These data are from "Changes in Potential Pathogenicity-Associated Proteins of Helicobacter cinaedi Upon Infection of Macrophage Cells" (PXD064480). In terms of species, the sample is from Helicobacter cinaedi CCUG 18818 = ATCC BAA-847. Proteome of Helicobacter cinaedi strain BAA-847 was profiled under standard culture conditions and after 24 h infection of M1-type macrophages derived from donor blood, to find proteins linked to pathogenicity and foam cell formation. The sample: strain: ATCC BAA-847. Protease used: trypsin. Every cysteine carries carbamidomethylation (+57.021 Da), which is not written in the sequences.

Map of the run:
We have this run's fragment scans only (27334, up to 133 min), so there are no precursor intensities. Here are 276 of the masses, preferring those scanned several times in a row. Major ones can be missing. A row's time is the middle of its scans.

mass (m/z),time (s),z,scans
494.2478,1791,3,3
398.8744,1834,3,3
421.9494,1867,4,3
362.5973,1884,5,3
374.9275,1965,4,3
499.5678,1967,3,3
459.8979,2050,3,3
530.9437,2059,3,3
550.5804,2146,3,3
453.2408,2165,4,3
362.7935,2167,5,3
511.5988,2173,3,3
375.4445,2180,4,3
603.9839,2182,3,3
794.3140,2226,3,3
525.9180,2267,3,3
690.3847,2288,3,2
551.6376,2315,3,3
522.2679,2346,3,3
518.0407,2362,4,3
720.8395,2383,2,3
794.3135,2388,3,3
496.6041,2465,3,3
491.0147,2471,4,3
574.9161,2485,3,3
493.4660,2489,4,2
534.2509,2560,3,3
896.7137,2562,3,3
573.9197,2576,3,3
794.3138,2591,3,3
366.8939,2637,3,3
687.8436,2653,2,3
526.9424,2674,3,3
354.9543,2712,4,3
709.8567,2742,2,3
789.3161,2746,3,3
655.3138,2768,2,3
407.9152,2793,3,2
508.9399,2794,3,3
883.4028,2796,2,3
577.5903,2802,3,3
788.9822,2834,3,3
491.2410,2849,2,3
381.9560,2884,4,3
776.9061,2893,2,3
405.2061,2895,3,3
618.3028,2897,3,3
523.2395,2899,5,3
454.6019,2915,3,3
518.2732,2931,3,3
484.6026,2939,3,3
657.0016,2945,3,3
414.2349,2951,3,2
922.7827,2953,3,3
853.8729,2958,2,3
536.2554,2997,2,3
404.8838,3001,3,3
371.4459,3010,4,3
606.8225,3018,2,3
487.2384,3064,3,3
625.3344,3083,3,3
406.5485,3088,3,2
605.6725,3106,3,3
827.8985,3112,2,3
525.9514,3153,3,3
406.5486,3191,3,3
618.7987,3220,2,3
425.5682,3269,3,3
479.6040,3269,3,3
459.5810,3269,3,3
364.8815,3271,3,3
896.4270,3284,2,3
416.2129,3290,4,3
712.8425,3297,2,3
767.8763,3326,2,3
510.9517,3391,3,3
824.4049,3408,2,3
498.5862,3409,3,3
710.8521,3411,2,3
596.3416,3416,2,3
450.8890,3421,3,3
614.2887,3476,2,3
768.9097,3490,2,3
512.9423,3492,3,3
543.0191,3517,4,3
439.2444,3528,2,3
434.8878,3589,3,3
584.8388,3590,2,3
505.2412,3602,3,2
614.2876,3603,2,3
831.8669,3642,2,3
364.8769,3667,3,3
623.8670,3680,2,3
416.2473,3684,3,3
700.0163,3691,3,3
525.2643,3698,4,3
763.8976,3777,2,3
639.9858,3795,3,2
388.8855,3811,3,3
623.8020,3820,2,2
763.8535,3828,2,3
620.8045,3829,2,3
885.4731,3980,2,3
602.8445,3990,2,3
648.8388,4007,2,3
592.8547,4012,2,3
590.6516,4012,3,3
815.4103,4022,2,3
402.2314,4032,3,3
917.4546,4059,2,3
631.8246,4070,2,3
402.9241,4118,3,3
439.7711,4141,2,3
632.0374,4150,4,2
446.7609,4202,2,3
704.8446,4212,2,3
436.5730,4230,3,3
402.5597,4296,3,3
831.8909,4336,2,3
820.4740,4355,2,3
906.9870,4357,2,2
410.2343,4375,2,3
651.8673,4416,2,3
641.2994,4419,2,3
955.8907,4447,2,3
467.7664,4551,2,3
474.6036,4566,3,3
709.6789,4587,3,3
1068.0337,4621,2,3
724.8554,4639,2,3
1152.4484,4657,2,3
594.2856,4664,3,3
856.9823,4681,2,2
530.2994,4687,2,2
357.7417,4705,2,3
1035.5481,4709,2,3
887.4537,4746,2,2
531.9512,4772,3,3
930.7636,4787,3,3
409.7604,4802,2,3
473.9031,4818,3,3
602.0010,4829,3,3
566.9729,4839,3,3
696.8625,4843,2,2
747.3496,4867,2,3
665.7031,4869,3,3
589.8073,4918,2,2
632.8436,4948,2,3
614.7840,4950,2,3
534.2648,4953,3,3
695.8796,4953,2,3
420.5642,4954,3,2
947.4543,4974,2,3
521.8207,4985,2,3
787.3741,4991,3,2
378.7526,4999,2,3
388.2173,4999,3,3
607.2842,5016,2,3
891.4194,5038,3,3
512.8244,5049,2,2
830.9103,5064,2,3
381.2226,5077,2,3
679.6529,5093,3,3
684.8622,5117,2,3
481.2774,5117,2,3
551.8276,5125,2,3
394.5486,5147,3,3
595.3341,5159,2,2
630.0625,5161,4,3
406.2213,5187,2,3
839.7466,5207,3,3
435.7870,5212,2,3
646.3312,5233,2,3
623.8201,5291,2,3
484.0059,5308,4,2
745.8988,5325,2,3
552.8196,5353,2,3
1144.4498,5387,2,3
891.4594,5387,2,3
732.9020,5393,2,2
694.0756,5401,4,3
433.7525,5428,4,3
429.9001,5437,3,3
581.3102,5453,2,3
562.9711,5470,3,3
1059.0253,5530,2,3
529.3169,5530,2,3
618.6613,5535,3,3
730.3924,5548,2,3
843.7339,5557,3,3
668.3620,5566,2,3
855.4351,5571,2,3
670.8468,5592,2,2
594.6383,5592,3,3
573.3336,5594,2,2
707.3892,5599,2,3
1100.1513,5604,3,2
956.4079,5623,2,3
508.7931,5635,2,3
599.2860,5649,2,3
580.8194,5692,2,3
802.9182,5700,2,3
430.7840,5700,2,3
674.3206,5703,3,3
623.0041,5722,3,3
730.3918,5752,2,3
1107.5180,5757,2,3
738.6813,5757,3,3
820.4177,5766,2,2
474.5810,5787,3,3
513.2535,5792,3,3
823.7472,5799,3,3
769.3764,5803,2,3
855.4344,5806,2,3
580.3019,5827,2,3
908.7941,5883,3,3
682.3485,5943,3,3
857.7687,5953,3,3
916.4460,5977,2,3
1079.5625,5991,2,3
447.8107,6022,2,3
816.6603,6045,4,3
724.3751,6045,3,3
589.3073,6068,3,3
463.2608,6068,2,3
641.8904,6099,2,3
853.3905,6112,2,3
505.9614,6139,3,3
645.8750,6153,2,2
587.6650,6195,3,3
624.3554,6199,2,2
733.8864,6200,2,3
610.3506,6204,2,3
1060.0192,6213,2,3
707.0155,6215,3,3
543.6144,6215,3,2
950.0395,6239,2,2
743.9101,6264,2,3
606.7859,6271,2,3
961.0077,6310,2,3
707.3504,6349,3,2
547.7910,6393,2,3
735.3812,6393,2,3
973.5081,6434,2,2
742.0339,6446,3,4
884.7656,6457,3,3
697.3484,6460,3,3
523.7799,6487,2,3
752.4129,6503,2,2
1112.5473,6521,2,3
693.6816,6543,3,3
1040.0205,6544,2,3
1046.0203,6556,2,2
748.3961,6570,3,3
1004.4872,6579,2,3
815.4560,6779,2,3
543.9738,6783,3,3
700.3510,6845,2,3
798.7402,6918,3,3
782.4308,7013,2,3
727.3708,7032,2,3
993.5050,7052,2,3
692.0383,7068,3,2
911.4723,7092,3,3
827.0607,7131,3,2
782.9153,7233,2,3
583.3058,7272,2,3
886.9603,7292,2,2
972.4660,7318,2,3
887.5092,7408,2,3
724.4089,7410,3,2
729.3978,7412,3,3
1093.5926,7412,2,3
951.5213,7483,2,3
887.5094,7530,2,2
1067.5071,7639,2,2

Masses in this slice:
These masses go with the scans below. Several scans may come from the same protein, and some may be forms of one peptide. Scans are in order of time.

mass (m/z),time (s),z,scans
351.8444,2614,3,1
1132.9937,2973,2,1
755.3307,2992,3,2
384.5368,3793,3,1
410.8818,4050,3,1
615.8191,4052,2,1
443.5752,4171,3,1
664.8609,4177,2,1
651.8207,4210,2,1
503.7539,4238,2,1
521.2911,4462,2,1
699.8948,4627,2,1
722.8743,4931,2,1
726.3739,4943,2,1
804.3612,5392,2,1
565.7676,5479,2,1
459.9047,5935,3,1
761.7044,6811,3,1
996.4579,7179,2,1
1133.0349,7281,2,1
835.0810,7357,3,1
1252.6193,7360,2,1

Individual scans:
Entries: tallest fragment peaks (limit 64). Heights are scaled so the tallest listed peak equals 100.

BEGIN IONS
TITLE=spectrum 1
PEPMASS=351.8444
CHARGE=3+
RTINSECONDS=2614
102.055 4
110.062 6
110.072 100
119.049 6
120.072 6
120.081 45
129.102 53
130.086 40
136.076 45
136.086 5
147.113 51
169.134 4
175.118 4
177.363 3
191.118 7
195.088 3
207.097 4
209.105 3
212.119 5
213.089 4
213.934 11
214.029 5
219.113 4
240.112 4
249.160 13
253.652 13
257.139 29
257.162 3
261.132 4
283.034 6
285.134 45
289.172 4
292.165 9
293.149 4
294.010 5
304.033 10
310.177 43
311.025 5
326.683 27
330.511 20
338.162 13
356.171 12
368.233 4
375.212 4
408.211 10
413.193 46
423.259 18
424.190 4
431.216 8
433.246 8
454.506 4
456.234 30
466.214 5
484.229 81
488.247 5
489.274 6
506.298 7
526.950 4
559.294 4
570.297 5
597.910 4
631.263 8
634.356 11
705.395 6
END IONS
Peak labels:
| m/z | ion |
|---|---|
| 110.072 | Imm-H |
| 120.081 | Imm-F |
| 129.102 | y1-H2O |
| 130.086 | y1-NH3 |
| 136.076 | Imm-Y |
| 147.113 | y1 |
| 191.118 | internal FA-CO |
| 219.113 | internal FA |
| 257.139 | a2 |
| 285.134 | b2 |
| 292.165 | y2-H2O |
| 293.149 | y2-NH3 |
| 310.177 | y2 |
| 330.511 | precursor-CH4SO+++ |
| 338.162 | b3-H2O |
| 356.171 | b3 |
| 413.193 | b4 |
| 423.259 | y3 |
| 424.190 | internal M(+15.99)LY |
| 456.234 | a5 |
| 466.214 | b5-H2O |
| 484.229 | b5 |
| 506.298 | y4-CH4SO |
| 570.297 | y4 |
| 631.263 | b6 |
| 634.356 | y6-CH4SO |
| 705.395 | y7-CH4SO |
Best match: HFAGAM(+15.99)LYK 99%

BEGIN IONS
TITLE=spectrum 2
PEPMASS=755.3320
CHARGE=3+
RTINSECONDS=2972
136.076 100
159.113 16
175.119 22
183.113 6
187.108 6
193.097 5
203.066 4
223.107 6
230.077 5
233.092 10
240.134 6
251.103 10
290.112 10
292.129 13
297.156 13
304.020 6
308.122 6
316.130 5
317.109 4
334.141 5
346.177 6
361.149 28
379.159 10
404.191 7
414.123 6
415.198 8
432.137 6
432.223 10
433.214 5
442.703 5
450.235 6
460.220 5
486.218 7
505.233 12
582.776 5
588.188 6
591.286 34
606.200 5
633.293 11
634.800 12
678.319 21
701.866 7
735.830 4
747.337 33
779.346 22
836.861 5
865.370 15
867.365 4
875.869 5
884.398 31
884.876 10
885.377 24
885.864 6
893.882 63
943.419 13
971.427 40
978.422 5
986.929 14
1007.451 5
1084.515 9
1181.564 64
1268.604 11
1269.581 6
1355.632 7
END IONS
Peak labels:
| m/z | ion |
|---|---|
| 136.076 | Imm-Y |
| 159.113 | internal SV-CO |
| 175.119 | y1 |
| 187.108 | internal SV |
| 203.066 | internal DS |
| 223.107 | internal YS-CO |
| 230.077 | internal ND |
| 233.092 | internal YS-H2O |
| 251.103 | internal YS |
| 290.112 | internal GYS-H2O |
| 292.129 | b3 |
| 308.122 | internal GYS |
| 317.109 | internal GGDS |
| 361.149 | b4-H2O |
| 379.159 | b4 |
| 404.191 | y3 |
| 442.703 | y7++ |
| 460.220 | b5-H2O |
| 486.218 | y8++ |
| 505.233 | y4 |
| 582.776 | y10-NH3++ |
| 591.286 | y10++ |
| 633.293 | y5 |
| 634.800 | y11++ |
| 678.319 | y12++ |
| 735.830 | y13++ |
| 747.337 | y6 |
| 779.346 | y14++ |
| 836.861 | y15++ |
| 865.370 | y16++ |
| 867.365 | y7-NH3 |
| 884.398 | y7 |
| 884.876 | y17-H2O++ |
| 885.377 | y17-NH3++ |
| 893.882 | y17++ |
| 943.419 | y18++ |
| 971.427 | y8 |
| 978.422 | y19-NH3++ |
| 986.929 | y19++ |
| 1084.515 | y9 |
| 1181.564 | y10 |
| 1268.604 | y11 |
| 1355.632 | y12 |
Best match: AGYSVGGDSDSSPLSHNQTNDR 99%

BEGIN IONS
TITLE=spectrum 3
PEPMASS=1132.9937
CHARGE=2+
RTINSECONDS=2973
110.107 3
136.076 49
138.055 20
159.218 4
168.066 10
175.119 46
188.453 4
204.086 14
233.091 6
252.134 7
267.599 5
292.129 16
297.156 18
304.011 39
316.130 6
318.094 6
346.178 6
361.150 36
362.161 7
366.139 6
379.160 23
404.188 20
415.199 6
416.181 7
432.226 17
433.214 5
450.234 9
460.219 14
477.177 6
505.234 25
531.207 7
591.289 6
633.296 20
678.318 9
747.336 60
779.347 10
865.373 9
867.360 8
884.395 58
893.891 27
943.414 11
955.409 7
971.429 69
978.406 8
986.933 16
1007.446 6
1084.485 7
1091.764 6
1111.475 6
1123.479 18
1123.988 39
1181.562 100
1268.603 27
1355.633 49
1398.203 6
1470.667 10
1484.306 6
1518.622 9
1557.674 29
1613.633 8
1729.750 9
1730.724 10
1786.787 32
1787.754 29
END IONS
Peak labels:
| m/z | ion |
|---|---|
| 136.076 | Imm-Y |
| 175.119 | y1 |
| 292.129 | b3 |
| 318.094 | internal DSD |
| 361.150 | b4-H2O |
| 379.160 | b4 |
| 404.188 | y3 |
| 460.219 | b5-H2O |
| 505.234 | y4 |
| 633.296 | y5 |
| 678.318 | y12++ |
| 747.336 | y6 |
| 779.347 | y14++ |
| 865.373 | y16++ |
| 867.360 | y7-NH3 |
| 884.395 | y7 |
| 893.891 | y17++ |
| 943.414 | y18++ |
| 971.429 | y8 |
| 978.406 | y19-NH3++ |
| 986.933 | y19++ |
| 1123.479 | precursor-H2O++ |
| 1123.988 | precursor-NH3++ |
| 1181.562 | y10 |
| 1268.603 | y11 |
| 1355.633 | y12 |
| 1470.667 | y13 |
| 1557.674 | y14 |
| 1729.750 | y16 |
| 1786.787 | y17 |
Best match: AGYSVGGDSDSSPLSHNQTNDR via the M+1 peak 99%

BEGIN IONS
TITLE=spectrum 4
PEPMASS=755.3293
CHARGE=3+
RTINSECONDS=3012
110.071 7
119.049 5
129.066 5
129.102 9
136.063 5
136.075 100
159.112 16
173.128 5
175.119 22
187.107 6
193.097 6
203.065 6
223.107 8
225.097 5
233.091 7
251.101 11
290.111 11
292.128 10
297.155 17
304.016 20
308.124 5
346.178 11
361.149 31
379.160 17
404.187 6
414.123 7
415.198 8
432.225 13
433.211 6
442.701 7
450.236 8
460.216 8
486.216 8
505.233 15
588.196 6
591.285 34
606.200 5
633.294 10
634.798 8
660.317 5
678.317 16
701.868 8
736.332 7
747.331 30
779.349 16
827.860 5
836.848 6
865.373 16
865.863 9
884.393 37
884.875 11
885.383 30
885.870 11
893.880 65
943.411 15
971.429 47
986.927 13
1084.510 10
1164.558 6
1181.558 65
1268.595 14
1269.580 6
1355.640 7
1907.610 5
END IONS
The same precursor as scan 2. Recurring here: scan 2's y12, y12++, y14++, y15++, y16++, y17++, y18++ and y19++.
Peak labels:
| m/z | ion |
|---|---|
| 110.071 | Imm-H |
| 129.066 | b2 |
| 136.075 | Imm-Y |
| 159.112 | internal SV-CO |
| 175.119 | y1 |
| 187.107 | internal SV |
| 203.065 | internal DS |
| 223.107 | internal YS-CO |
| 225.097 | internal SH |
| 233.091 | internal YS-H2O |
| 251.101 | internal YS |
| 290.111 | internal GYS-H2O |
| 292.128 | b3 |
| 308.124 | internal GYS |
| 361.149 | b4-H2O |
| 379.160 | b4 |
| 404.187 | y3 |
| 442.701 | y7++ |
| 460.216 | b5-H2O |
| 486.216 | y8++ |
| 505.233 | y4 |
| 591.285 | y10++ |
| 633.294 | y5 |
| 634.798 | y11++ |
| 678.317 | y12++ |
| 747.331 | y6 |
| 779.349 | y14++ |
| 827.860 | y15-H2O++ |
| 836.848 | y15++ |
| 865.373 | y16++ |
| 884.393 | y7 |
| 884.875 | y17-H2O++ |
| 885.383 | y17-NH3++ |
| 893.880 | y17++ |
| 943.411 | y18++ |
| 971.429 | y8 |
| 986.927 | y19++ |
| 1084.510 | y9 |
| 1181.558 | y10 |
| 1268.595 | y11 |
| 1355.640 | y12 |
Best match: AGYSVGGDSDSSPLSHNQTNDR 99%

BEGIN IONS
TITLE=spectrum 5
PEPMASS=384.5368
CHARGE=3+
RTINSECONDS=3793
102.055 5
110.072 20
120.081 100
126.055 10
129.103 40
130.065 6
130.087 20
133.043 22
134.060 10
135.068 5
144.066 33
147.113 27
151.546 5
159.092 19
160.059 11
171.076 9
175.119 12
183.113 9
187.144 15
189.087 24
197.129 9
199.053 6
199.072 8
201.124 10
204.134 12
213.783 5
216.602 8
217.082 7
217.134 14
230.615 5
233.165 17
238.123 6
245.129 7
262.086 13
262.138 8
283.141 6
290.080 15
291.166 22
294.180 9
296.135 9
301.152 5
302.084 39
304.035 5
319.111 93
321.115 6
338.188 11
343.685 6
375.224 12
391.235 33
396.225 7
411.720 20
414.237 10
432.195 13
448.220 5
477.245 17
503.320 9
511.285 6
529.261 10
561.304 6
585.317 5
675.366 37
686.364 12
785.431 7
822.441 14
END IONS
Peak labels:
| m/z | ion |
|---|---|
| 120.081 | Imm-F |
| 129.103 | y1-H2O |
| 130.087 | y1-NH3 |
| 147.113 | y1 |
| 189.087 | a2 |
| 199.072 | b2-H2O |
| 217.082 | b2 |
| 262.138 | y2 |
| 301.152 | internal GDK |
| 338.188 | y6++ |
| 375.224 | y3 |
| 411.720 | y7++ |
| 414.237 | internal GDKL |
| 448.220 | internal FGDK |
| 503.320 | y4 |
| 675.366 | y6 |
| 822.441 | y7 |
Best match: DTLFGDKLDK 99%

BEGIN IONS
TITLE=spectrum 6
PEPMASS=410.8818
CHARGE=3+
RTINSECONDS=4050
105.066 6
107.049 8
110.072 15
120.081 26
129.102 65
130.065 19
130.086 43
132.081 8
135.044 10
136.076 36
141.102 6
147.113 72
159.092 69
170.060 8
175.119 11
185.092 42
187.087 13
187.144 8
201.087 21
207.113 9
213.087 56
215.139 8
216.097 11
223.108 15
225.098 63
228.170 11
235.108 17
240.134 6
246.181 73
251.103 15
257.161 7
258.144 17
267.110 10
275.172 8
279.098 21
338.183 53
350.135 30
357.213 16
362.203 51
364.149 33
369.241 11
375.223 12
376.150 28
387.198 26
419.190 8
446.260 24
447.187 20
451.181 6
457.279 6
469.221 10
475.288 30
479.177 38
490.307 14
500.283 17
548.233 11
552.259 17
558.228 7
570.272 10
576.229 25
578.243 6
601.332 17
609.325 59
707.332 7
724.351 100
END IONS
Peak labels:
| m/z | ion |
|---|---|
| 110.072 | Imm-H |
| 129.102 | y1-H2O |
| 130.086 | y1-NH3 |
| 147.113 | y1 |
| 159.092 | Imm-W |
| 225.098 | b2 |
| 257.161 | y2-H2O |
| 258.144 | y2-NH3 |
| 275.172 | y2 |
| 338.183 | b3 |
| 362.203 | y3 |
| 457.279 | y4-H2O |
| 469.221 | b4 |
| 475.288 | y4 |
| 552.259 | b5-H2O |
| 570.272 | b5 |
Best match: SHIMTWLSQK 99%

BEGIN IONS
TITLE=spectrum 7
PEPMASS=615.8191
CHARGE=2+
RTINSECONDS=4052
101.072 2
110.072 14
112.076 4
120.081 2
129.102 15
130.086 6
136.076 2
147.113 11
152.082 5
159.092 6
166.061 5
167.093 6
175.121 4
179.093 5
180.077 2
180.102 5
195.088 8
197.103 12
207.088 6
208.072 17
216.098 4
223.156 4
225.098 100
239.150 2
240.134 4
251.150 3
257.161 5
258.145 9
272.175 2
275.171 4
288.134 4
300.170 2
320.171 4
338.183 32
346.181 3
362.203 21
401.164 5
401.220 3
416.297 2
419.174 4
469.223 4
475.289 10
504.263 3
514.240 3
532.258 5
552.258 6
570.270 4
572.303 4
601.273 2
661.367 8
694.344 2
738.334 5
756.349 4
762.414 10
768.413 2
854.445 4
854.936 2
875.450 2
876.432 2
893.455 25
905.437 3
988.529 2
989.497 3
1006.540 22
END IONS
Same neutral mass as scan 6, in a different charge state and at about the same time. Shared peaks include scan 6's b2, b3, b4, b5, y1, y2, y3 and y4.
Peak labels:
| m/z | ion |
|---|---|
| 101.072 | Imm-Q |
| 110.072 | Imm-H |
| 129.102 | y1-H2O |
| 130.086 | y1-NH3 |
| 147.113 | y1 |
| 159.092 | Imm-W |
| 197.103 | a2 |
| 207.088 | b2-H2O |
| 216.098 | internal SQ |
| 223.156 | internal HI-CO |
| 225.098 | b2 |
| 251.150 | internal HI |
| 257.161 | y2-H2O |
| 258.145 | y2-NH3 |
| 272.175 | internal WL-CO |
| 275.171 | y2 |
| 288.134 | internal TW |
| 300.170 | internal WL |
| 320.171 | b3-H2O |
| 338.183 | b3 |
| 346.181 | internal IMT |
| 362.203 | y3 |
| 401.164 | internal MTW-H2O |
| 401.220 | internal TWL |
| 419.174 | internal MTW |
| 469.223 | b4 |
| 475.289 | y4 |
| 532.258 | internal IMTW |
| 552.258 | b5-H2O |
| 570.270 | b5 |
| 572.303 | y9++ |
| 661.367 | y5 |
| 738.334 | b6-H2O |
| 756.349 | b6 |
| 762.414 | y6 |
| 875.450 | y7-H2O |
| 876.432 | y7-NH3 |
| 893.455 | y7 |
| 988.529 | y8-H2O |
| 1006.540 | y8 |
Best match: SHIMTWLSQK 99%

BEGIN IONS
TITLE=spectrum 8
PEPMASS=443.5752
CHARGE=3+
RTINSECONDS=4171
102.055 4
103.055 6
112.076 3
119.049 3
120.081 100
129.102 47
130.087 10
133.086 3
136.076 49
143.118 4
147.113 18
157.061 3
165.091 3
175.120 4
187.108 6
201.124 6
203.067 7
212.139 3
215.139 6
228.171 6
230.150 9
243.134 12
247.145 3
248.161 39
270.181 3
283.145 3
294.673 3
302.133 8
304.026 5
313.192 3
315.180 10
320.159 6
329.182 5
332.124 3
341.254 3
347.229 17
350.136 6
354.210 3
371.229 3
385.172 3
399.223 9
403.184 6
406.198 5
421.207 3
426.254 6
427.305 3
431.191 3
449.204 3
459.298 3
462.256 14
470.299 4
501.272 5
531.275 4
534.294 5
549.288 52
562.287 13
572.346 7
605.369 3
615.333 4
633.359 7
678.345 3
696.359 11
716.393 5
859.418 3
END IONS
Peak labels:
| m/z | ion |
|---|---|
| 102.055 | Imm-E |
| 120.081 | Imm-F |
| 129.102 | y1-H2O |
| 130.087 | y1-NH3 |
| 136.076 | Imm-Y |
| 147.113 | y1 |
| 201.124 | internal VT |
| 203.067 | internal SD |
| 215.139 | internal IE-CO |
| 228.171 | b2 |
| 230.150 | y2-H2O |
| 243.134 | internal IE |
| 248.161 | y2 |
| 302.133 | internal SDV |
| 332.124 | internal FSD-H2O |
| 341.254 | b3 |
| 347.229 | y3 |
| 350.136 | internal FSD |
| 371.229 | internal KIE |
| 403.184 | internal SDVT |
| 406.198 | internal IEY |
| 421.207 | y7-H2O++ |
| 449.204 | internal FSDV |
| 462.256 | y4 |
| 470.299 | b4 |
| 531.275 | y5-H2O |
| 534.294 | internal KIEY |
| 549.288 | y5 |
| 605.369 | a5 |
| 633.359 | b5 |
| 678.345 | y6-H2O |
| 696.359 | y6 |
| 859.418 | y7 |
Best match: VKIEYFSDVTK 99%

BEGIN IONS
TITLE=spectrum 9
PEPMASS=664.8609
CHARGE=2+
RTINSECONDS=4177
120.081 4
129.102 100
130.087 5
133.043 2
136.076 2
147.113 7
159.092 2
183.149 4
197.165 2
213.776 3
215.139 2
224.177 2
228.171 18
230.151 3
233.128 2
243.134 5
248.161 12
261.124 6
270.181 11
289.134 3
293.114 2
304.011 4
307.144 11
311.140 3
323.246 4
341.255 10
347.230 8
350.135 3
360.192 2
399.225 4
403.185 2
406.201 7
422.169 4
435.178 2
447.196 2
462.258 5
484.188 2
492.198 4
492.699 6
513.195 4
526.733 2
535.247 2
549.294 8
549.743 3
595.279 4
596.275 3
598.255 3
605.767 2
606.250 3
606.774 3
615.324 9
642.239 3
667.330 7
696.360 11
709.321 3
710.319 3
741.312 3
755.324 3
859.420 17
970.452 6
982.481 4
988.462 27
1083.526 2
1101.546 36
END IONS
The same neutral mass as scan 8, at another charge and at about the same time. Recurring here: scan 8's b2, b3, y1, y2, y3, y4, y6 and y7.
Peak labels:
| m/z | ion |
|---|---|
| 120.081 | Imm-F |
| 129.102 | y1-H2O |
| 130.087 | y1-NH3 |
| 136.076 | Imm-Y |
| 147.113 | y1 |
| 215.139 | internal IE-CO |
| 228.171 | b2 |
| 230.151 | y2-H2O |
| 243.134 | internal IE |
| 248.161 | y2 |
| 293.114 | internal EY |
| 311.140 | internal YF |
| 323.246 | b3-H2O |
| 341.255 | b3 |
| 347.230 | y3 |
| 350.135 | internal FSD |
| 403.185 | internal SDVT |
| 462.258 | y4 |
| 513.195 | internal YFSD |
| 615.324 | y10++ |
| 696.360 | y6 |
| 859.420 | y7 |
| 970.452 | y8-H2O |
| 982.481 | b8 |
| 988.462 | y8 |
| 1083.526 | y9-H2O |
| 1101.546 | y9 |
Best match: VKIEYFSDVTK 99%

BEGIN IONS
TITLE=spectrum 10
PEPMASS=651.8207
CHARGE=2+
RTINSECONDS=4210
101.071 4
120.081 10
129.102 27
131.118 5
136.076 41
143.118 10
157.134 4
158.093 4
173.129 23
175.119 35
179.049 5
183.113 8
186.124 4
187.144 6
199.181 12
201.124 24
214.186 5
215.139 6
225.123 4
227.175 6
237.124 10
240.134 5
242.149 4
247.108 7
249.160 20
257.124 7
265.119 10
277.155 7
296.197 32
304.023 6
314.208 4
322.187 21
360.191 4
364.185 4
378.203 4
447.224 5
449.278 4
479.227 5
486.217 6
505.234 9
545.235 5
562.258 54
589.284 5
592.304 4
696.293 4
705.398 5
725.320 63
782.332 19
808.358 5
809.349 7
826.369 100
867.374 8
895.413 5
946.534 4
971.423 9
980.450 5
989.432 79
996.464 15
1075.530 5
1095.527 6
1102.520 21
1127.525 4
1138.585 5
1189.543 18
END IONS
Peak labels:
| m/z | ion |
|---|---|
| 101.071 | Imm-Q |
| 136.076 | Imm-Y |
| 158.093 | y1-NH3 |
| 173.129 | a2 |
| 175.119 | y1 |
| 183.113 | b2-H2O |
| 201.124 | b2 |
| 237.124 | internal YT-CO |
| 247.108 | internal YT-H2O |
| 249.160 | internal LY-CO |
| 265.119 | internal YT |
| 277.155 | internal LY |
| 296.197 | b3-H2O |
| 314.208 | b3 |
| 360.191 | internal LYT-H2O |
| 364.185 | internal SLY |
| 378.203 | internal LYT |
| 486.217 | y8-H2O++ |
| 505.234 | y4 |
| 545.235 | y5-NH3 |
| 562.258 | y5 |
| 725.320 | y6 |
| 808.358 | y7-H2O |
| 809.349 | y7-NH3 |
| 826.369 | y7 |
| 971.423 | y8-H2O |
| 989.432 | y8 |
| 996.464 | b9-NH3 |
| 1102.520 | y9 |
| 1189.543 | y10 |
Best match: LSLYTYGSQDR 99%
Probably co-isolated: AANVQIIIAM(+15.99)NK/2 at m/z 651.37, with b3 257.124, y4 479.227, y6 705.398, y8 946.534

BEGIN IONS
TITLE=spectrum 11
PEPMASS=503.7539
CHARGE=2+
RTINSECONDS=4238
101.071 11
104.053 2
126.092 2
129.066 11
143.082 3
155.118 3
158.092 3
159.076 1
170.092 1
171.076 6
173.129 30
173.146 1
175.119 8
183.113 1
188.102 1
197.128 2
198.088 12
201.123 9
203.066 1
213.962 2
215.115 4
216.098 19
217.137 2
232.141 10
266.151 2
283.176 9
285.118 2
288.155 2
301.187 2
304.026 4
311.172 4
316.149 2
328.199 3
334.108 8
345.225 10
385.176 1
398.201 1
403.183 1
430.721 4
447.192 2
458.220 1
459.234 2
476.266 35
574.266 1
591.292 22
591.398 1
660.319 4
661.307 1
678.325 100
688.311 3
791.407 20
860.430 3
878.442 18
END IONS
Peak labels:
| m/z | ion |
|---|---|
| 101.071 | a2 |
| 104.053 | Imm-M |
| 129.066 | b2 |
| 158.092 | y1-NH3 |
| 159.076 | internal AS |
| 173.129 | internal SL-CO |
| 175.119 | y1 |
| 183.113 | internal SL-H2O |
| 188.102 | a3 |
| 198.088 | b3-H2O |
| 201.123 | internal SL |
| 203.066 | internal SD |
| 215.115 | y2-NH3 |
| 216.098 | b3 |
| 232.141 | y2 |
| 288.155 | internal SLS |
| 311.172 | b4-H2O |
| 316.149 | internal LSD |
| 328.199 | y3-NH3 |
| 334.108 | internal SDM |
| 345.225 | y3 |
| 398.201 | b5-H2O |
| 403.183 | internal SLSD |
| 430.721 | y8-H2O++ |
| 447.192 | internal LSDM |
| 459.234 | y4-NH3 |
| 476.266 | y4 |
| 574.266 | y5-NH3 |
| 591.292 | y5 |
| 660.319 | y6-H2O |
| 678.325 | y6 |
| 791.407 | y7 |
| 860.430 | y8-H2O |
| 878.442 | y8 |
Best match: GASLSDMIGR 99%

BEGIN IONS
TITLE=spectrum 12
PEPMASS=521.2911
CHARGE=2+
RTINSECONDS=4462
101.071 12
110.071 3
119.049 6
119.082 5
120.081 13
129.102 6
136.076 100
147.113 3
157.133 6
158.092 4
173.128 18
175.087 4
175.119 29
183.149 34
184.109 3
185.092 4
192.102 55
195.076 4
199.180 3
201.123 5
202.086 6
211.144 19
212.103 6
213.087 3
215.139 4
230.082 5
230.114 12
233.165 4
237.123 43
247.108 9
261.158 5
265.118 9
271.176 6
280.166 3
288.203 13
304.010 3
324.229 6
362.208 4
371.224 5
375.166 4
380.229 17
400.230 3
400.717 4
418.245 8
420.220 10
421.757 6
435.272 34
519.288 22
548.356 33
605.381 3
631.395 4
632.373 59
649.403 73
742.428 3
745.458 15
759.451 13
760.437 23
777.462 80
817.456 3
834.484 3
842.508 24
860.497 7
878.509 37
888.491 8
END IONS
Peak labels:
| m/z | ion |
|---|---|
| 101.071 | Imm-Q |
| 120.081 | Imm-F |
| 136.076 | Imm-Y |
| 158.092 | y1-NH3 |
| 175.119 | y1 |
| 212.103 | internal TQ-H2O |
| 215.139 | internal TL |
| 230.114 | internal TQ |
| 233.165 | internal LF-CO |
| 237.123 | a2 |
| 247.108 | b2-H2O |
| 261.158 | internal LF |
| 265.118 | b2 |
| 271.176 | y2-NH3 |
| 288.203 | y2 |
| 362.208 | internal TLF |
| 375.166 | b3-H2O |
| 380.229 | y6-H2O++ |
| 418.245 | y3-NH3 |
| 435.272 | y3 |
| 548.356 | y4 |
| 631.395 | y5-H2O |
| 632.373 | y5-NH3 |
| 649.403 | y5 |
| 759.451 | y6-H2O |
| 760.437 | y6-NH3 |
| 777.462 | y6 |
| 860.497 | y7-H2O |
| 878.509 | y7 |
Best match: YTQTLFIR 99%

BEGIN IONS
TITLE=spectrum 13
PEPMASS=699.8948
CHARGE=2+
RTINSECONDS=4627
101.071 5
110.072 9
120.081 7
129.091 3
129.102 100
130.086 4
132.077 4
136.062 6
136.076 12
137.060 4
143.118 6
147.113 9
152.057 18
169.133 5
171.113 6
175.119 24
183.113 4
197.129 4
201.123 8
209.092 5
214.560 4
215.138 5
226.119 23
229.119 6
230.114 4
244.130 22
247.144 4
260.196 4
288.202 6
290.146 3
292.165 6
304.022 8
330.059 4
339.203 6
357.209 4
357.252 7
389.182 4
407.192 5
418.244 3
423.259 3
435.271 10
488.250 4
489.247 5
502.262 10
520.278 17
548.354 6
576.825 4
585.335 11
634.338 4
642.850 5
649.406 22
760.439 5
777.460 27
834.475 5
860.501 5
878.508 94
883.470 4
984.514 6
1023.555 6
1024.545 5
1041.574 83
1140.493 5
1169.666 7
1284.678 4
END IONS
Peak labels:
| m/z | ion |
|---|---|
| 101.071 | Imm-Q |
| 120.081 | Imm-F |
| 136.076 | Imm-Y |
| 175.119 | y1 |
| 197.129 | internal TL-H2O |
| 201.123 | a2 |
| 215.138 | internal TL |
| 229.119 | b2 |
| 230.114 | internal TQ |
| 244.130 | internal DK |
| 288.202 | y2 |
| 292.165 | internal KY |
| 339.203 | b3-H2O |
| 357.209 | b3 |
| 407.192 | internal DKY |
| 418.244 | y3-NH3 |
| 435.271 | y3 |
| 502.262 | b4-H2O |
| 520.278 | b4 |
| 548.354 | y4 |
| 576.825 | y9-NH3++ |
| 585.335 | y9++ |
| 634.338 | y10-NH3++ |
| 642.850 | y10++ |
| 649.406 | y5 |
| 760.439 | y6-NH3 |
| 777.460 | y6 |
| 860.501 | y7-H2O |
| 878.508 | y7 |
| 1023.555 | y8-H2O |
| 1024.545 | y8-NH3 |
| 1041.574 | y8 |
| 1169.666 | y9 |
| 1284.678 | y10 |
Best match: LDKYTQTLFIR via the M+1 peak 99%

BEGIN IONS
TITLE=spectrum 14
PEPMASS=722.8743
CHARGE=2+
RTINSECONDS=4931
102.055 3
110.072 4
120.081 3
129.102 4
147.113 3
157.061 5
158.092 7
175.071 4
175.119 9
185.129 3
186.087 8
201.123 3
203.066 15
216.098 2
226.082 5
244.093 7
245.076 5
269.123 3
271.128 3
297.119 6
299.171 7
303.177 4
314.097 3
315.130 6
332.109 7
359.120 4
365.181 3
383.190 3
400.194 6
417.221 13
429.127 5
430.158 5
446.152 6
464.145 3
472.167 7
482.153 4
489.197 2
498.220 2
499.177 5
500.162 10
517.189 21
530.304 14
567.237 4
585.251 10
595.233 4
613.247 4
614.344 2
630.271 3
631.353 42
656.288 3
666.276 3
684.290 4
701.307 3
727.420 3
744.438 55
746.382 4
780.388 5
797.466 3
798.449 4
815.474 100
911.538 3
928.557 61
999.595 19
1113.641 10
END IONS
Peak labels:
| m/z | ion |
|---|---|
| 102.055 | Imm-E |
| 158.092 | y1-NH3 |
| 175.071 | a2 |
| 175.119 | y1 |
| 185.129 | internal AL |
| 186.087 | internal NA |
| 203.066 | b2 |
| 216.098 | internal EN-CO |
| 226.082 | internal EN-H2O |
| 244.093 | internal EN |
| 245.076 | internal DE |
| 297.119 | internal ENA-H2O |
| 299.171 | internal NAL |
| 303.177 | y2 |
| 314.097 | b3-H2O |
| 315.130 | internal ENA |
| 332.109 | b3 |
| 359.120 | internal DEN |
| 400.194 | y3-NH3 |
| 417.221 | y3 |
| 429.127 | b4-NH3 |
| 430.158 | internal DENA |
| 446.152 | b4 |
| 489.197 | a5 |
| 499.177 | b5-H2O |
| 500.162 | b5-NH3 |
| 517.189 | b5 |
| 530.304 | y4 |
| 613.247 | b6-NH3 |
| 630.271 | b6 |
| 631.353 | y5 |
| 684.290 | b7-NH3 |
| 701.307 | b7 |
| 744.438 | y6 |
| 797.466 | y7-H2O |
| 798.449 | y7-NH3 |
| 815.474 | y7 |
| 911.538 | y8-NH3 |
| 928.557 | y8 |
| 999.595 | y9 |
| 1113.641 | y10 |
Best match: SDENALALTLNQR 99%

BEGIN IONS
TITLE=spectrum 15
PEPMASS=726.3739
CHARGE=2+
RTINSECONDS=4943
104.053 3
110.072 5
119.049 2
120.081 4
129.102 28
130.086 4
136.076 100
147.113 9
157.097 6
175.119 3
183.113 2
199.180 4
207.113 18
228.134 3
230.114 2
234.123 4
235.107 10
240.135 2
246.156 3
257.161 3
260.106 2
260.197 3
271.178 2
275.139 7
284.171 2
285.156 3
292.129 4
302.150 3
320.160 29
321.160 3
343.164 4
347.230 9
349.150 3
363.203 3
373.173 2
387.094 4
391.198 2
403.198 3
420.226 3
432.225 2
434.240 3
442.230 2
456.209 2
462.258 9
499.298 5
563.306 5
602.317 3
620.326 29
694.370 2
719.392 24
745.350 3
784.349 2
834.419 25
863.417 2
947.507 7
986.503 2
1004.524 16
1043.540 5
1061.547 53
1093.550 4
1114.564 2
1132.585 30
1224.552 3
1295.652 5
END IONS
Peak labels:
| m/z | ion |
|---|---|
| 129.102 | a2 |
| 130.086 | y1-NH3 |
| 136.076 | Imm-Y |
| 147.113 | y1 |
| 157.097 | b2 |
| 207.113 | internal YA-CO |
| 228.134 | internal GGL |
| 235.107 | internal YA |
| 260.197 | y2 |
| 292.129 | internal YAG |
| 302.150 | b3-H2O |
| 320.160 | b3 |
| 343.164 | internal GGLD |
| 347.230 | y3 |
| 349.150 | internal YAGG |
| 363.203 | a4 |
| 373.173 | internal DVGT |
| 391.198 | b4 |
| 462.258 | y4 |
| 563.306 | y5 |
| 602.317 | y6-H2O |
| 620.326 | y6 |
| 719.392 | y7 |
| 834.419 | y8 |
| 947.507 | y9 |
| 1004.524 | y10 |
| 1043.540 | y11-H2O |
| 1061.547 | y11 |
| 1132.585 | y12 |
| 1295.652 | y13 |
Best match: GVYAGGLDVGTDSIK 99%

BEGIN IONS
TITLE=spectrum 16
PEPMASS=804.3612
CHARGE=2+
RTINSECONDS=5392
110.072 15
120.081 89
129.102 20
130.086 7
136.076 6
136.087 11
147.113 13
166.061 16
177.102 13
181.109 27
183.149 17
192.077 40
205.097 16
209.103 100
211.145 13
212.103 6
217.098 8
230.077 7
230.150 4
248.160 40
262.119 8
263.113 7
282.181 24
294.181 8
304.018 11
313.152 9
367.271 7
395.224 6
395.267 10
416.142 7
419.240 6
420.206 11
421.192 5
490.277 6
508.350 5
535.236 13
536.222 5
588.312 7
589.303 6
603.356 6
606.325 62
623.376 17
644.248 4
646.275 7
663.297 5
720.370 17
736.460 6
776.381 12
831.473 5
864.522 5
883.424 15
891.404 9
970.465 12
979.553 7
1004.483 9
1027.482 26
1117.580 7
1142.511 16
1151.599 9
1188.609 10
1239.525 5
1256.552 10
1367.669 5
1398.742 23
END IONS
Peak labels:
| m/z | ion |
|---|---|
| 120.081 | Imm-F |
| 129.102 | y1-H2O |
| 130.086 | y1-NH3 |
| 136.076 | Imm-Y |
| 147.113 | y1 |
| 177.102 | a2 |
| 205.097 | b2 |
| 294.181 | y2 |
| 313.152 | internal PNT |
| 395.224 | y3 |
| 588.312 | y5-H2O |
| 589.303 | y5-NH3 |
| 606.325 | y5 |
| 720.370 | y6 |
| 883.424 | y7 |
| 970.465 | y8 |
| 1027.482 | y9 |
| 1142.511 | y10 |
| 1239.525 | y11-NH3 |
| 1256.552 | y11 |
Best match: FGFNN(+0.98)GSYNPNTFK 99%

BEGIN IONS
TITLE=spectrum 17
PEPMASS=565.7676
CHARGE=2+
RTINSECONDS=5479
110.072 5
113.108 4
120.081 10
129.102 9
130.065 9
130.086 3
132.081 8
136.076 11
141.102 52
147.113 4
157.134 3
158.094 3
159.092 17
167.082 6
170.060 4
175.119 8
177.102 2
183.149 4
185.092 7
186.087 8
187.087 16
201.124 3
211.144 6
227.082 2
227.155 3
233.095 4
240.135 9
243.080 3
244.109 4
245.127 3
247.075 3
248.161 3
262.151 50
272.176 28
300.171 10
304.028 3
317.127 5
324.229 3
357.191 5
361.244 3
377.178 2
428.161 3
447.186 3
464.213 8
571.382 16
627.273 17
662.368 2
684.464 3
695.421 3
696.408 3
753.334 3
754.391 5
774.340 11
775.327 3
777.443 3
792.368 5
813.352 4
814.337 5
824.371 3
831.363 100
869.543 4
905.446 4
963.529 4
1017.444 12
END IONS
Peak labels:
| m/z | ion |
|---|---|
| 120.081 | Imm-F |
| 136.076 | Imm-Y |
| 158.094 | y1-NH3 |
| 159.092 | Imm-W |
| 175.119 | y1 |
| 244.109 | internal WG |
| 245.127 | y2-NH3 |
| 262.151 | y2 |
| 272.176 | a2 |
| 300.171 | b2 |
| 357.191 | b3 |
| 377.178 | y3 |
| 447.186 | y4-NH3 |
| 464.213 | y4 |
| 627.273 | y5 |
| 774.340 | y6 |
| 813.352 | y7-H2O |
| 814.337 | y7-NH3 |
| 831.363 | y7 |
| 1017.444 | y8 |
Best match: LWGFYSDSR 99%

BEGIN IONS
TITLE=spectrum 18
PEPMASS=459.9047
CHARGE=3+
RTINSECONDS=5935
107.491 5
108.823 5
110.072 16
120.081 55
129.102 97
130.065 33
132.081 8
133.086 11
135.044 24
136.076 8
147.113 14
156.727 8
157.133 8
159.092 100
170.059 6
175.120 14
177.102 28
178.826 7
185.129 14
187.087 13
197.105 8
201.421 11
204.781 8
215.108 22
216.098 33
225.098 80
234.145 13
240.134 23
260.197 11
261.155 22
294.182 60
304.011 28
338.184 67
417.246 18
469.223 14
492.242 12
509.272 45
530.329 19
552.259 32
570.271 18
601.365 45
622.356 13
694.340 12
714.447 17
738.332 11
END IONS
Compared with scan 7, this peptide measures about 147.07 Da heavier. Shared peaks include scan 7's b2, b3, b4 and b5. Shifted by that mass: that scan's y1 to 294.182 (y2 here), y3 to 509.272 (y4 here), y4 to 622.356 (y5 here).
Peak labels:
| m/z | ion |
|---|---|
| 110.072 | Imm-H |
| 120.081 | Imm-F |
| 159.092 | Imm-W |
| 197.105 | a2 |
| 216.098 | internal SQ |
| 225.098 | b2 |
| 294.182 | y2 |
| 338.184 | b3 |
| 469.223 | b4 |
| 492.242 | y4-NH3 |
| 509.272 | y4 |
| 552.259 | b5-H2O |
| 570.271 | b5 |
| 622.356 | y5 |
Best match: SHIMTWLSQKF 99%

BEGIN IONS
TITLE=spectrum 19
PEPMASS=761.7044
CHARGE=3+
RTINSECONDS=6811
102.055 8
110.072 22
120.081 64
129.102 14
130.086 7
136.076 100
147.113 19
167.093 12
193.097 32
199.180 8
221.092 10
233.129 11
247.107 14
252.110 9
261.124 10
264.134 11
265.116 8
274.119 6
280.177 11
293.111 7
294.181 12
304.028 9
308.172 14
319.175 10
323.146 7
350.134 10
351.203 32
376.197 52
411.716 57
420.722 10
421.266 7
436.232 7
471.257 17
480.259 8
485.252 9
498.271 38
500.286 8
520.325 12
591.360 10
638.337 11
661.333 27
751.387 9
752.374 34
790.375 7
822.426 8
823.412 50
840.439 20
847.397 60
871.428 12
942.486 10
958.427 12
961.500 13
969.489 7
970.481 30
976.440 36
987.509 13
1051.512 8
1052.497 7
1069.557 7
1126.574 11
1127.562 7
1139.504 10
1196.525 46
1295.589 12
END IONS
Peak labels:
| m/z | ion |
|---|---|
| 102.055 | Imm-E |
| 110.072 | Imm-H |
| 120.081 | Imm-F |
| 129.102 | y1-H2O |
| 130.086 | y1-NH3 |
| 136.076 | Imm-Y |
| 147.113 | y1 |
| 193.097 | internal GY-CO |
| 221.092 | internal GY |
| 252.110 | internal HN |
| 264.134 | a2 |
| 265.116 | internal YE-CO |
| 274.119 | b2-H2O |
| 293.111 | internal YE |
| 294.181 | y2 |
| 319.175 | b5-H2O++ |
| 323.146 | internal HNA |
| 350.134 | internal GYE |
| 351.203 | y3 |
| 376.197 | b6-H2O++ |
| 411.716 | b7-H2O++ |
| 420.722 | b7++ |
| 436.232 | internal LHNA |
| 480.259 | y4-H2O |
| 485.252 | b8-H2O++ |
| 498.271 | y4 |
| 500.286 | b4-H2O |
| 661.333 | y5 |
| 751.387 | b6-H2O |
| 752.374 | b6-NH3 |
| 790.375 | y6 |
| 822.426 | b7-H2O |
| 823.412 | b7-NH3 |
| 840.439 | b7 |
| 847.397 | y7 |
| 958.427 | y8-H2O |
| 969.489 | b8-H2O |
| 970.481 | b8-NH3 |
| 976.440 | y8 |
| 987.509 | b8 |
| 1126.574 | b10-NH3 |
| 1139.504 | y9 |
| 1196.525 | y10 |
| 1295.589 | y11 |
Best match: QYILHNAFVGYEGEYFGFK via the M+1 peak 99%

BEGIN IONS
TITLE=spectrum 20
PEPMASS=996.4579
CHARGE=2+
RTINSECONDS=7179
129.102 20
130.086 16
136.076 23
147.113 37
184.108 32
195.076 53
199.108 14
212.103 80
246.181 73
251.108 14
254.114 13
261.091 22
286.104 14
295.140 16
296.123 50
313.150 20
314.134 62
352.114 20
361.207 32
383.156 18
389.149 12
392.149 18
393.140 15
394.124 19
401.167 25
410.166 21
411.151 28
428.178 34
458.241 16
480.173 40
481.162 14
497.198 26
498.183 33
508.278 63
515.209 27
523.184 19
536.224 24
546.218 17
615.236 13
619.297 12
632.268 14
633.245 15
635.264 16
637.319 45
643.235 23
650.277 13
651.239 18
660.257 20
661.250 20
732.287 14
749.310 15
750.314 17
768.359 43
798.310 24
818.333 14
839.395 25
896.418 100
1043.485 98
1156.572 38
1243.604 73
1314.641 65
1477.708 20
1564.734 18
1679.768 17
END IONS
Peak labels:
| m/z | ion |
|---|---|
| 129.102 | y1-H2O |
| 130.086 | y1-NH3 |
| 136.076 | Imm-Y |
| 147.113 | y1 |
| 184.108 | a2 |
| 195.076 | b2-NH3 |
| 199.108 | internal PT |
| 212.103 | b2 |
| 246.181 | y2 |
| 261.091 | internal ME |
| 295.140 | b3-H2O |
| 296.123 | b3-NH3 |
| 313.150 | b3 |
| 314.134 | internal PTD |
| 361.207 | y3 |
| 389.149 | internal GAME |
| 401.167 | internal PTDS |
| 410.166 | b4-H2O |
| 411.151 | b4-NH3 |
| 428.178 | b4 |
| 497.198 | b5-H2O |
| 498.183 | b5-NH3 |
| 508.278 | y4 |
| 515.209 | b5 |
| 523.184 | internal MEFD |
| 635.264 | internal PTDSYA |
| 637.319 | y5 |
| 660.257 | b6-H2O |
| 661.250 | b6-NH3 |
| 732.287 | b7-NH3 |
| 749.310 | b7 |
| 768.359 | y6 |
| 818.333 | b8-H2O |
| 839.395 | y7 |
| 896.418 | y8 |
| 1043.485 | y9 |
| 1156.572 | y10 |
| 1243.604 | y11 |
| 1314.641 | y12 |
| 1477.708 | y13 |
| 1564.734 | y14 |
| 1679.768 | y15 |
Best match: NPTDSYASLFGAMEFDVK 99%

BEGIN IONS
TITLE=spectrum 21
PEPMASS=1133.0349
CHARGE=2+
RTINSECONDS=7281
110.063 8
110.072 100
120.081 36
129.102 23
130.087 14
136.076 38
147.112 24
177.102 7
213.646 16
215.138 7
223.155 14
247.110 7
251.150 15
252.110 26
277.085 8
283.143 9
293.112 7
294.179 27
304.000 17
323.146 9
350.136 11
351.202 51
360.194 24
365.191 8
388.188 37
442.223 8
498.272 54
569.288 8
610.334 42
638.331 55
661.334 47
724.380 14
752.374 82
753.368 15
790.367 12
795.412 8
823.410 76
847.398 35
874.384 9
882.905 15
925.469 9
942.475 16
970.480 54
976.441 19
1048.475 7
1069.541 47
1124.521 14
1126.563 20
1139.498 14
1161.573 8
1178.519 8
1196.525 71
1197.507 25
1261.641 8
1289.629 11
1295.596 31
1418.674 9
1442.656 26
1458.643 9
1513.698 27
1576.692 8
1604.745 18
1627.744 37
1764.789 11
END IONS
Peak labels:
| m/z | ion |
|---|---|
| 110.072 | Imm-H |
| 120.081 | Imm-F |
| 129.102 | y1-H2O |
| 130.087 | y1-NH3 |
| 136.076 | Imm-Y |
| 147.112 | y1 |
| 223.155 | internal LH-CO |
| 247.110 | a2 |
| 251.150 | internal LH |
| 252.110 | internal HN |
| 293.112 | internal YE |
| 294.179 | y2 |
| 323.146 | internal HNA |
| 350.136 | internal GYE |
| 351.202 | y3 |
| 360.194 | a3 |
| 365.191 | internal LHN |
| 388.188 | b3 |
| 498.272 | y4 |
| 610.334 | a5 |
| 638.331 | b5 |
| 661.334 | y5 |
| 724.380 | a6 |
| 752.374 | b6 |
| 790.367 | y6 |
| 795.412 | a7 |
| 823.410 | b7 |
| 847.398 | y7 |
| 874.384 | y15-NH3++ |
| 882.905 | y15++ |
| 970.480 | b8 |
| 976.441 | y8 |
| 1069.541 | b9 |
| 1124.521 | precursor-NH3++ |
| 1126.563 | b10 |
| 1139.498 | y9 |
| 1178.519 | y10-H2O |
| 1196.525 | y10 |
| 1261.641 | a11 |
| 1289.629 | b11 |
| 1295.596 | y11 |
| 1418.674 | b12 |
| 1442.656 | y12 |
| 1513.698 | y13 |
| 1604.745 | b14 |
| 1627.744 | y14 |
| 1764.789 | y15 |
Best match: (-17.03)-QYILHNAFVGYEGEYFGFK 99%

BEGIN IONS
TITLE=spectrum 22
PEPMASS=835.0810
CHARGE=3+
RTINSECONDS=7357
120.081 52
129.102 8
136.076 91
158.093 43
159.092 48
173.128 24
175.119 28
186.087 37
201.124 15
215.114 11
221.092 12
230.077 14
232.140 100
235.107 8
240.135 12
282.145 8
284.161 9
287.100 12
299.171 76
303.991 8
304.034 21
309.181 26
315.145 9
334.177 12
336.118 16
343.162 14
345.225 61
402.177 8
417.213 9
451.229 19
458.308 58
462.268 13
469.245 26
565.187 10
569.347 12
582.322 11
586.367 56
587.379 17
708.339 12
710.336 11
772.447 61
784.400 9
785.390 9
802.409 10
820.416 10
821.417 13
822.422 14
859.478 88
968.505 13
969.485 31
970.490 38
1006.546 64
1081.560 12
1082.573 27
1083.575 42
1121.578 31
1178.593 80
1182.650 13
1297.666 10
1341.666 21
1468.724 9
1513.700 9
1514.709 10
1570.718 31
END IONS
Peak labels:
| m/z | ion |
|---|---|
| 120.081 | Imm-F |
| 136.076 | Imm-Y |
| 158.093 | a2 |
| 159.092 | Imm-W |
| 173.128 | internal IS-CO |
| 175.119 | y1 |
| 186.087 | b2 |
| 201.124 | internal IS |
| 215.114 | y2-NH3 |
| 221.092 | internal GY |
| 230.077 | internal GGD |
| 232.140 | y2 |
| 235.107 | internal FS |
| 282.145 | b3-NH3 |
| 299.171 | b3 |
| 315.145 | internal WQ |
| 334.177 | internal IGY |
| 336.118 | internal GDY |
| 343.162 | internal IGGD |
| 345.225 | y3 |
| 402.177 | internal SWQ |
| 458.308 | y4 |
| 469.245 | b5-H2O |
| 582.322 | b6-H2O |
| 586.367 | y5 |
| 772.447 | y6 |
| 802.409 | b8-H2O |
| 820.416 | b8 |
| 859.478 | y7 |
| 1006.546 | y8 |
| 1121.578 | y9 |
| 1178.593 | y10 |
| 1341.666 | y11 |
| 1513.700 | y13 |
| 1514.709 | y13 iso1 |
| 1570.718 | y14 |
Best match: NAISTIGYIGGDYGDFSWQILGR 99%

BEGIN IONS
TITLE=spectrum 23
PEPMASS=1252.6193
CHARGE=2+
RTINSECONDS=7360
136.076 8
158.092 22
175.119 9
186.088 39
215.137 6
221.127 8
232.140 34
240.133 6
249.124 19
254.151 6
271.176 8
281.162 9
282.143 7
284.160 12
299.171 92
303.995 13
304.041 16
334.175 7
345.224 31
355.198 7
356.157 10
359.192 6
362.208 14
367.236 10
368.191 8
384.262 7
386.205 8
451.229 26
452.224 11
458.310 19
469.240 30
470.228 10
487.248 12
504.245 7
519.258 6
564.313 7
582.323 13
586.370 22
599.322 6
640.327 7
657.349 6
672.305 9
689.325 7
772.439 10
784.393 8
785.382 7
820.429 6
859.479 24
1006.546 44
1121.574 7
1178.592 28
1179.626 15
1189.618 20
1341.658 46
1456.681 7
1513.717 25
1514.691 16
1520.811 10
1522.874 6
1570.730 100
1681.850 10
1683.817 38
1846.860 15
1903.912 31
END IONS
Peak labels:
| m/z | ion |
|---|---|
| 136.076 | Imm-Y |
| 158.092 | a2 |
| 175.119 | y1 |
| 186.088 | b2 |
| 215.137 | internal TI |
| 232.140 | y2 |
| 271.176 | a3 |
| 281.162 | b3-H2O |
| 282.143 | b3-NH3 |
| 299.171 | b3 |
| 334.175 | internal IGY |
| 345.224 | y3 |
| 359.192 | internal STIG |
| 368.191 | b4-H2O |
| 386.205 | b4 |
| 458.310 | y4 |
| 469.240 | b5-H2O |
| 470.228 | b5-NH3 |
| 487.248 | b5 |
| 582.323 | b6-H2O |
| 586.370 | y5 |
| 640.327 | b7-NH3 |
| 657.349 | b7 |
| 772.439 | y6 |
| 820.429 | b8 |
| 859.479 | y7 |
| 1006.546 | y8 |
| 1121.574 | y9 |
| 1178.592 | y10 |
| 1341.658 | y11 |
| 1456.681 | y12 |
| 1513.717 | y13 |
| 1570.730 | y14 |
| 1683.817 | y15 |
| 1846.860 | y16 |
| 1903.912 | y17 |
Best match: NAISTIGYIGGDYGDFSWQILGR via the M+1 peak 99%

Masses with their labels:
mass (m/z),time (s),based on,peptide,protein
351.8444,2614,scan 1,HFAGAM(+15.99)LYK,hofD
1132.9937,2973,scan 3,AGYSVGGDSDSSPLSHNQTNDR via the M+1 peak,hofD
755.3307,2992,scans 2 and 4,AGYSVGGDSDSSPLSHNQTNDR,hofD
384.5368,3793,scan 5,DTLFGDKLDK,hofD
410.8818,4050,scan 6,SHIMTWLSQK,hofD
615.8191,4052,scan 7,SHIMTWLSQK,hofD
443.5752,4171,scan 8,VKIEYFSDVTK,hofD
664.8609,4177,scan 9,VKIEYFSDVTK,hofD
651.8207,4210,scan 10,LSLYTYGSQDR,hofD
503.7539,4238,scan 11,GASLSDMIGR,hofD
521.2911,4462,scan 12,YTQTLFIR,hofD
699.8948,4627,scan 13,LDKYTQTLFIR via the M+1 peak,hofD
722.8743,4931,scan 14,SDENALALTLNQR,hofD
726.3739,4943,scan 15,GVYAGGLDVGTDSIK,hofD
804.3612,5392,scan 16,FGFNN(+0.98)GSYNPNTFK,hofD
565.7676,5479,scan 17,LWGFYSDSR,hofD
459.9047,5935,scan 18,SHIMTWLSQKF,hofD
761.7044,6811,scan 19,QYILHNAFVGYEGEYFGFK via the M+1 peak,hofD
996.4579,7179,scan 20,NPTDSYASLFGAMEFDVK,hofD
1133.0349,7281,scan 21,(-17.03)-QYILHNAFVGYEGEYFGFK,hofD
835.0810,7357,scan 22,NAISTIGYIGGDYGDFSWQILGR,hofD
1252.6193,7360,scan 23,NAISTIGYIGGDYGDFSWQILGR via the M+1 peak,hofD

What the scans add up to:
- Scans 1, 2, 3, 4, 5, 6, 7, 8, 9, 10, 11, 12, 13, 14, 15, 16, 17, 18, 19, 20, 21, 22 and 23: 17 peptides of Outer membrane protein (hofD, A0AAI8MME2). These scans cover residues 33-64, 114-132, 162-170, 190-215, 263-280, 288-296, 326-358, 365-377 and 386-429 of its 429 residues.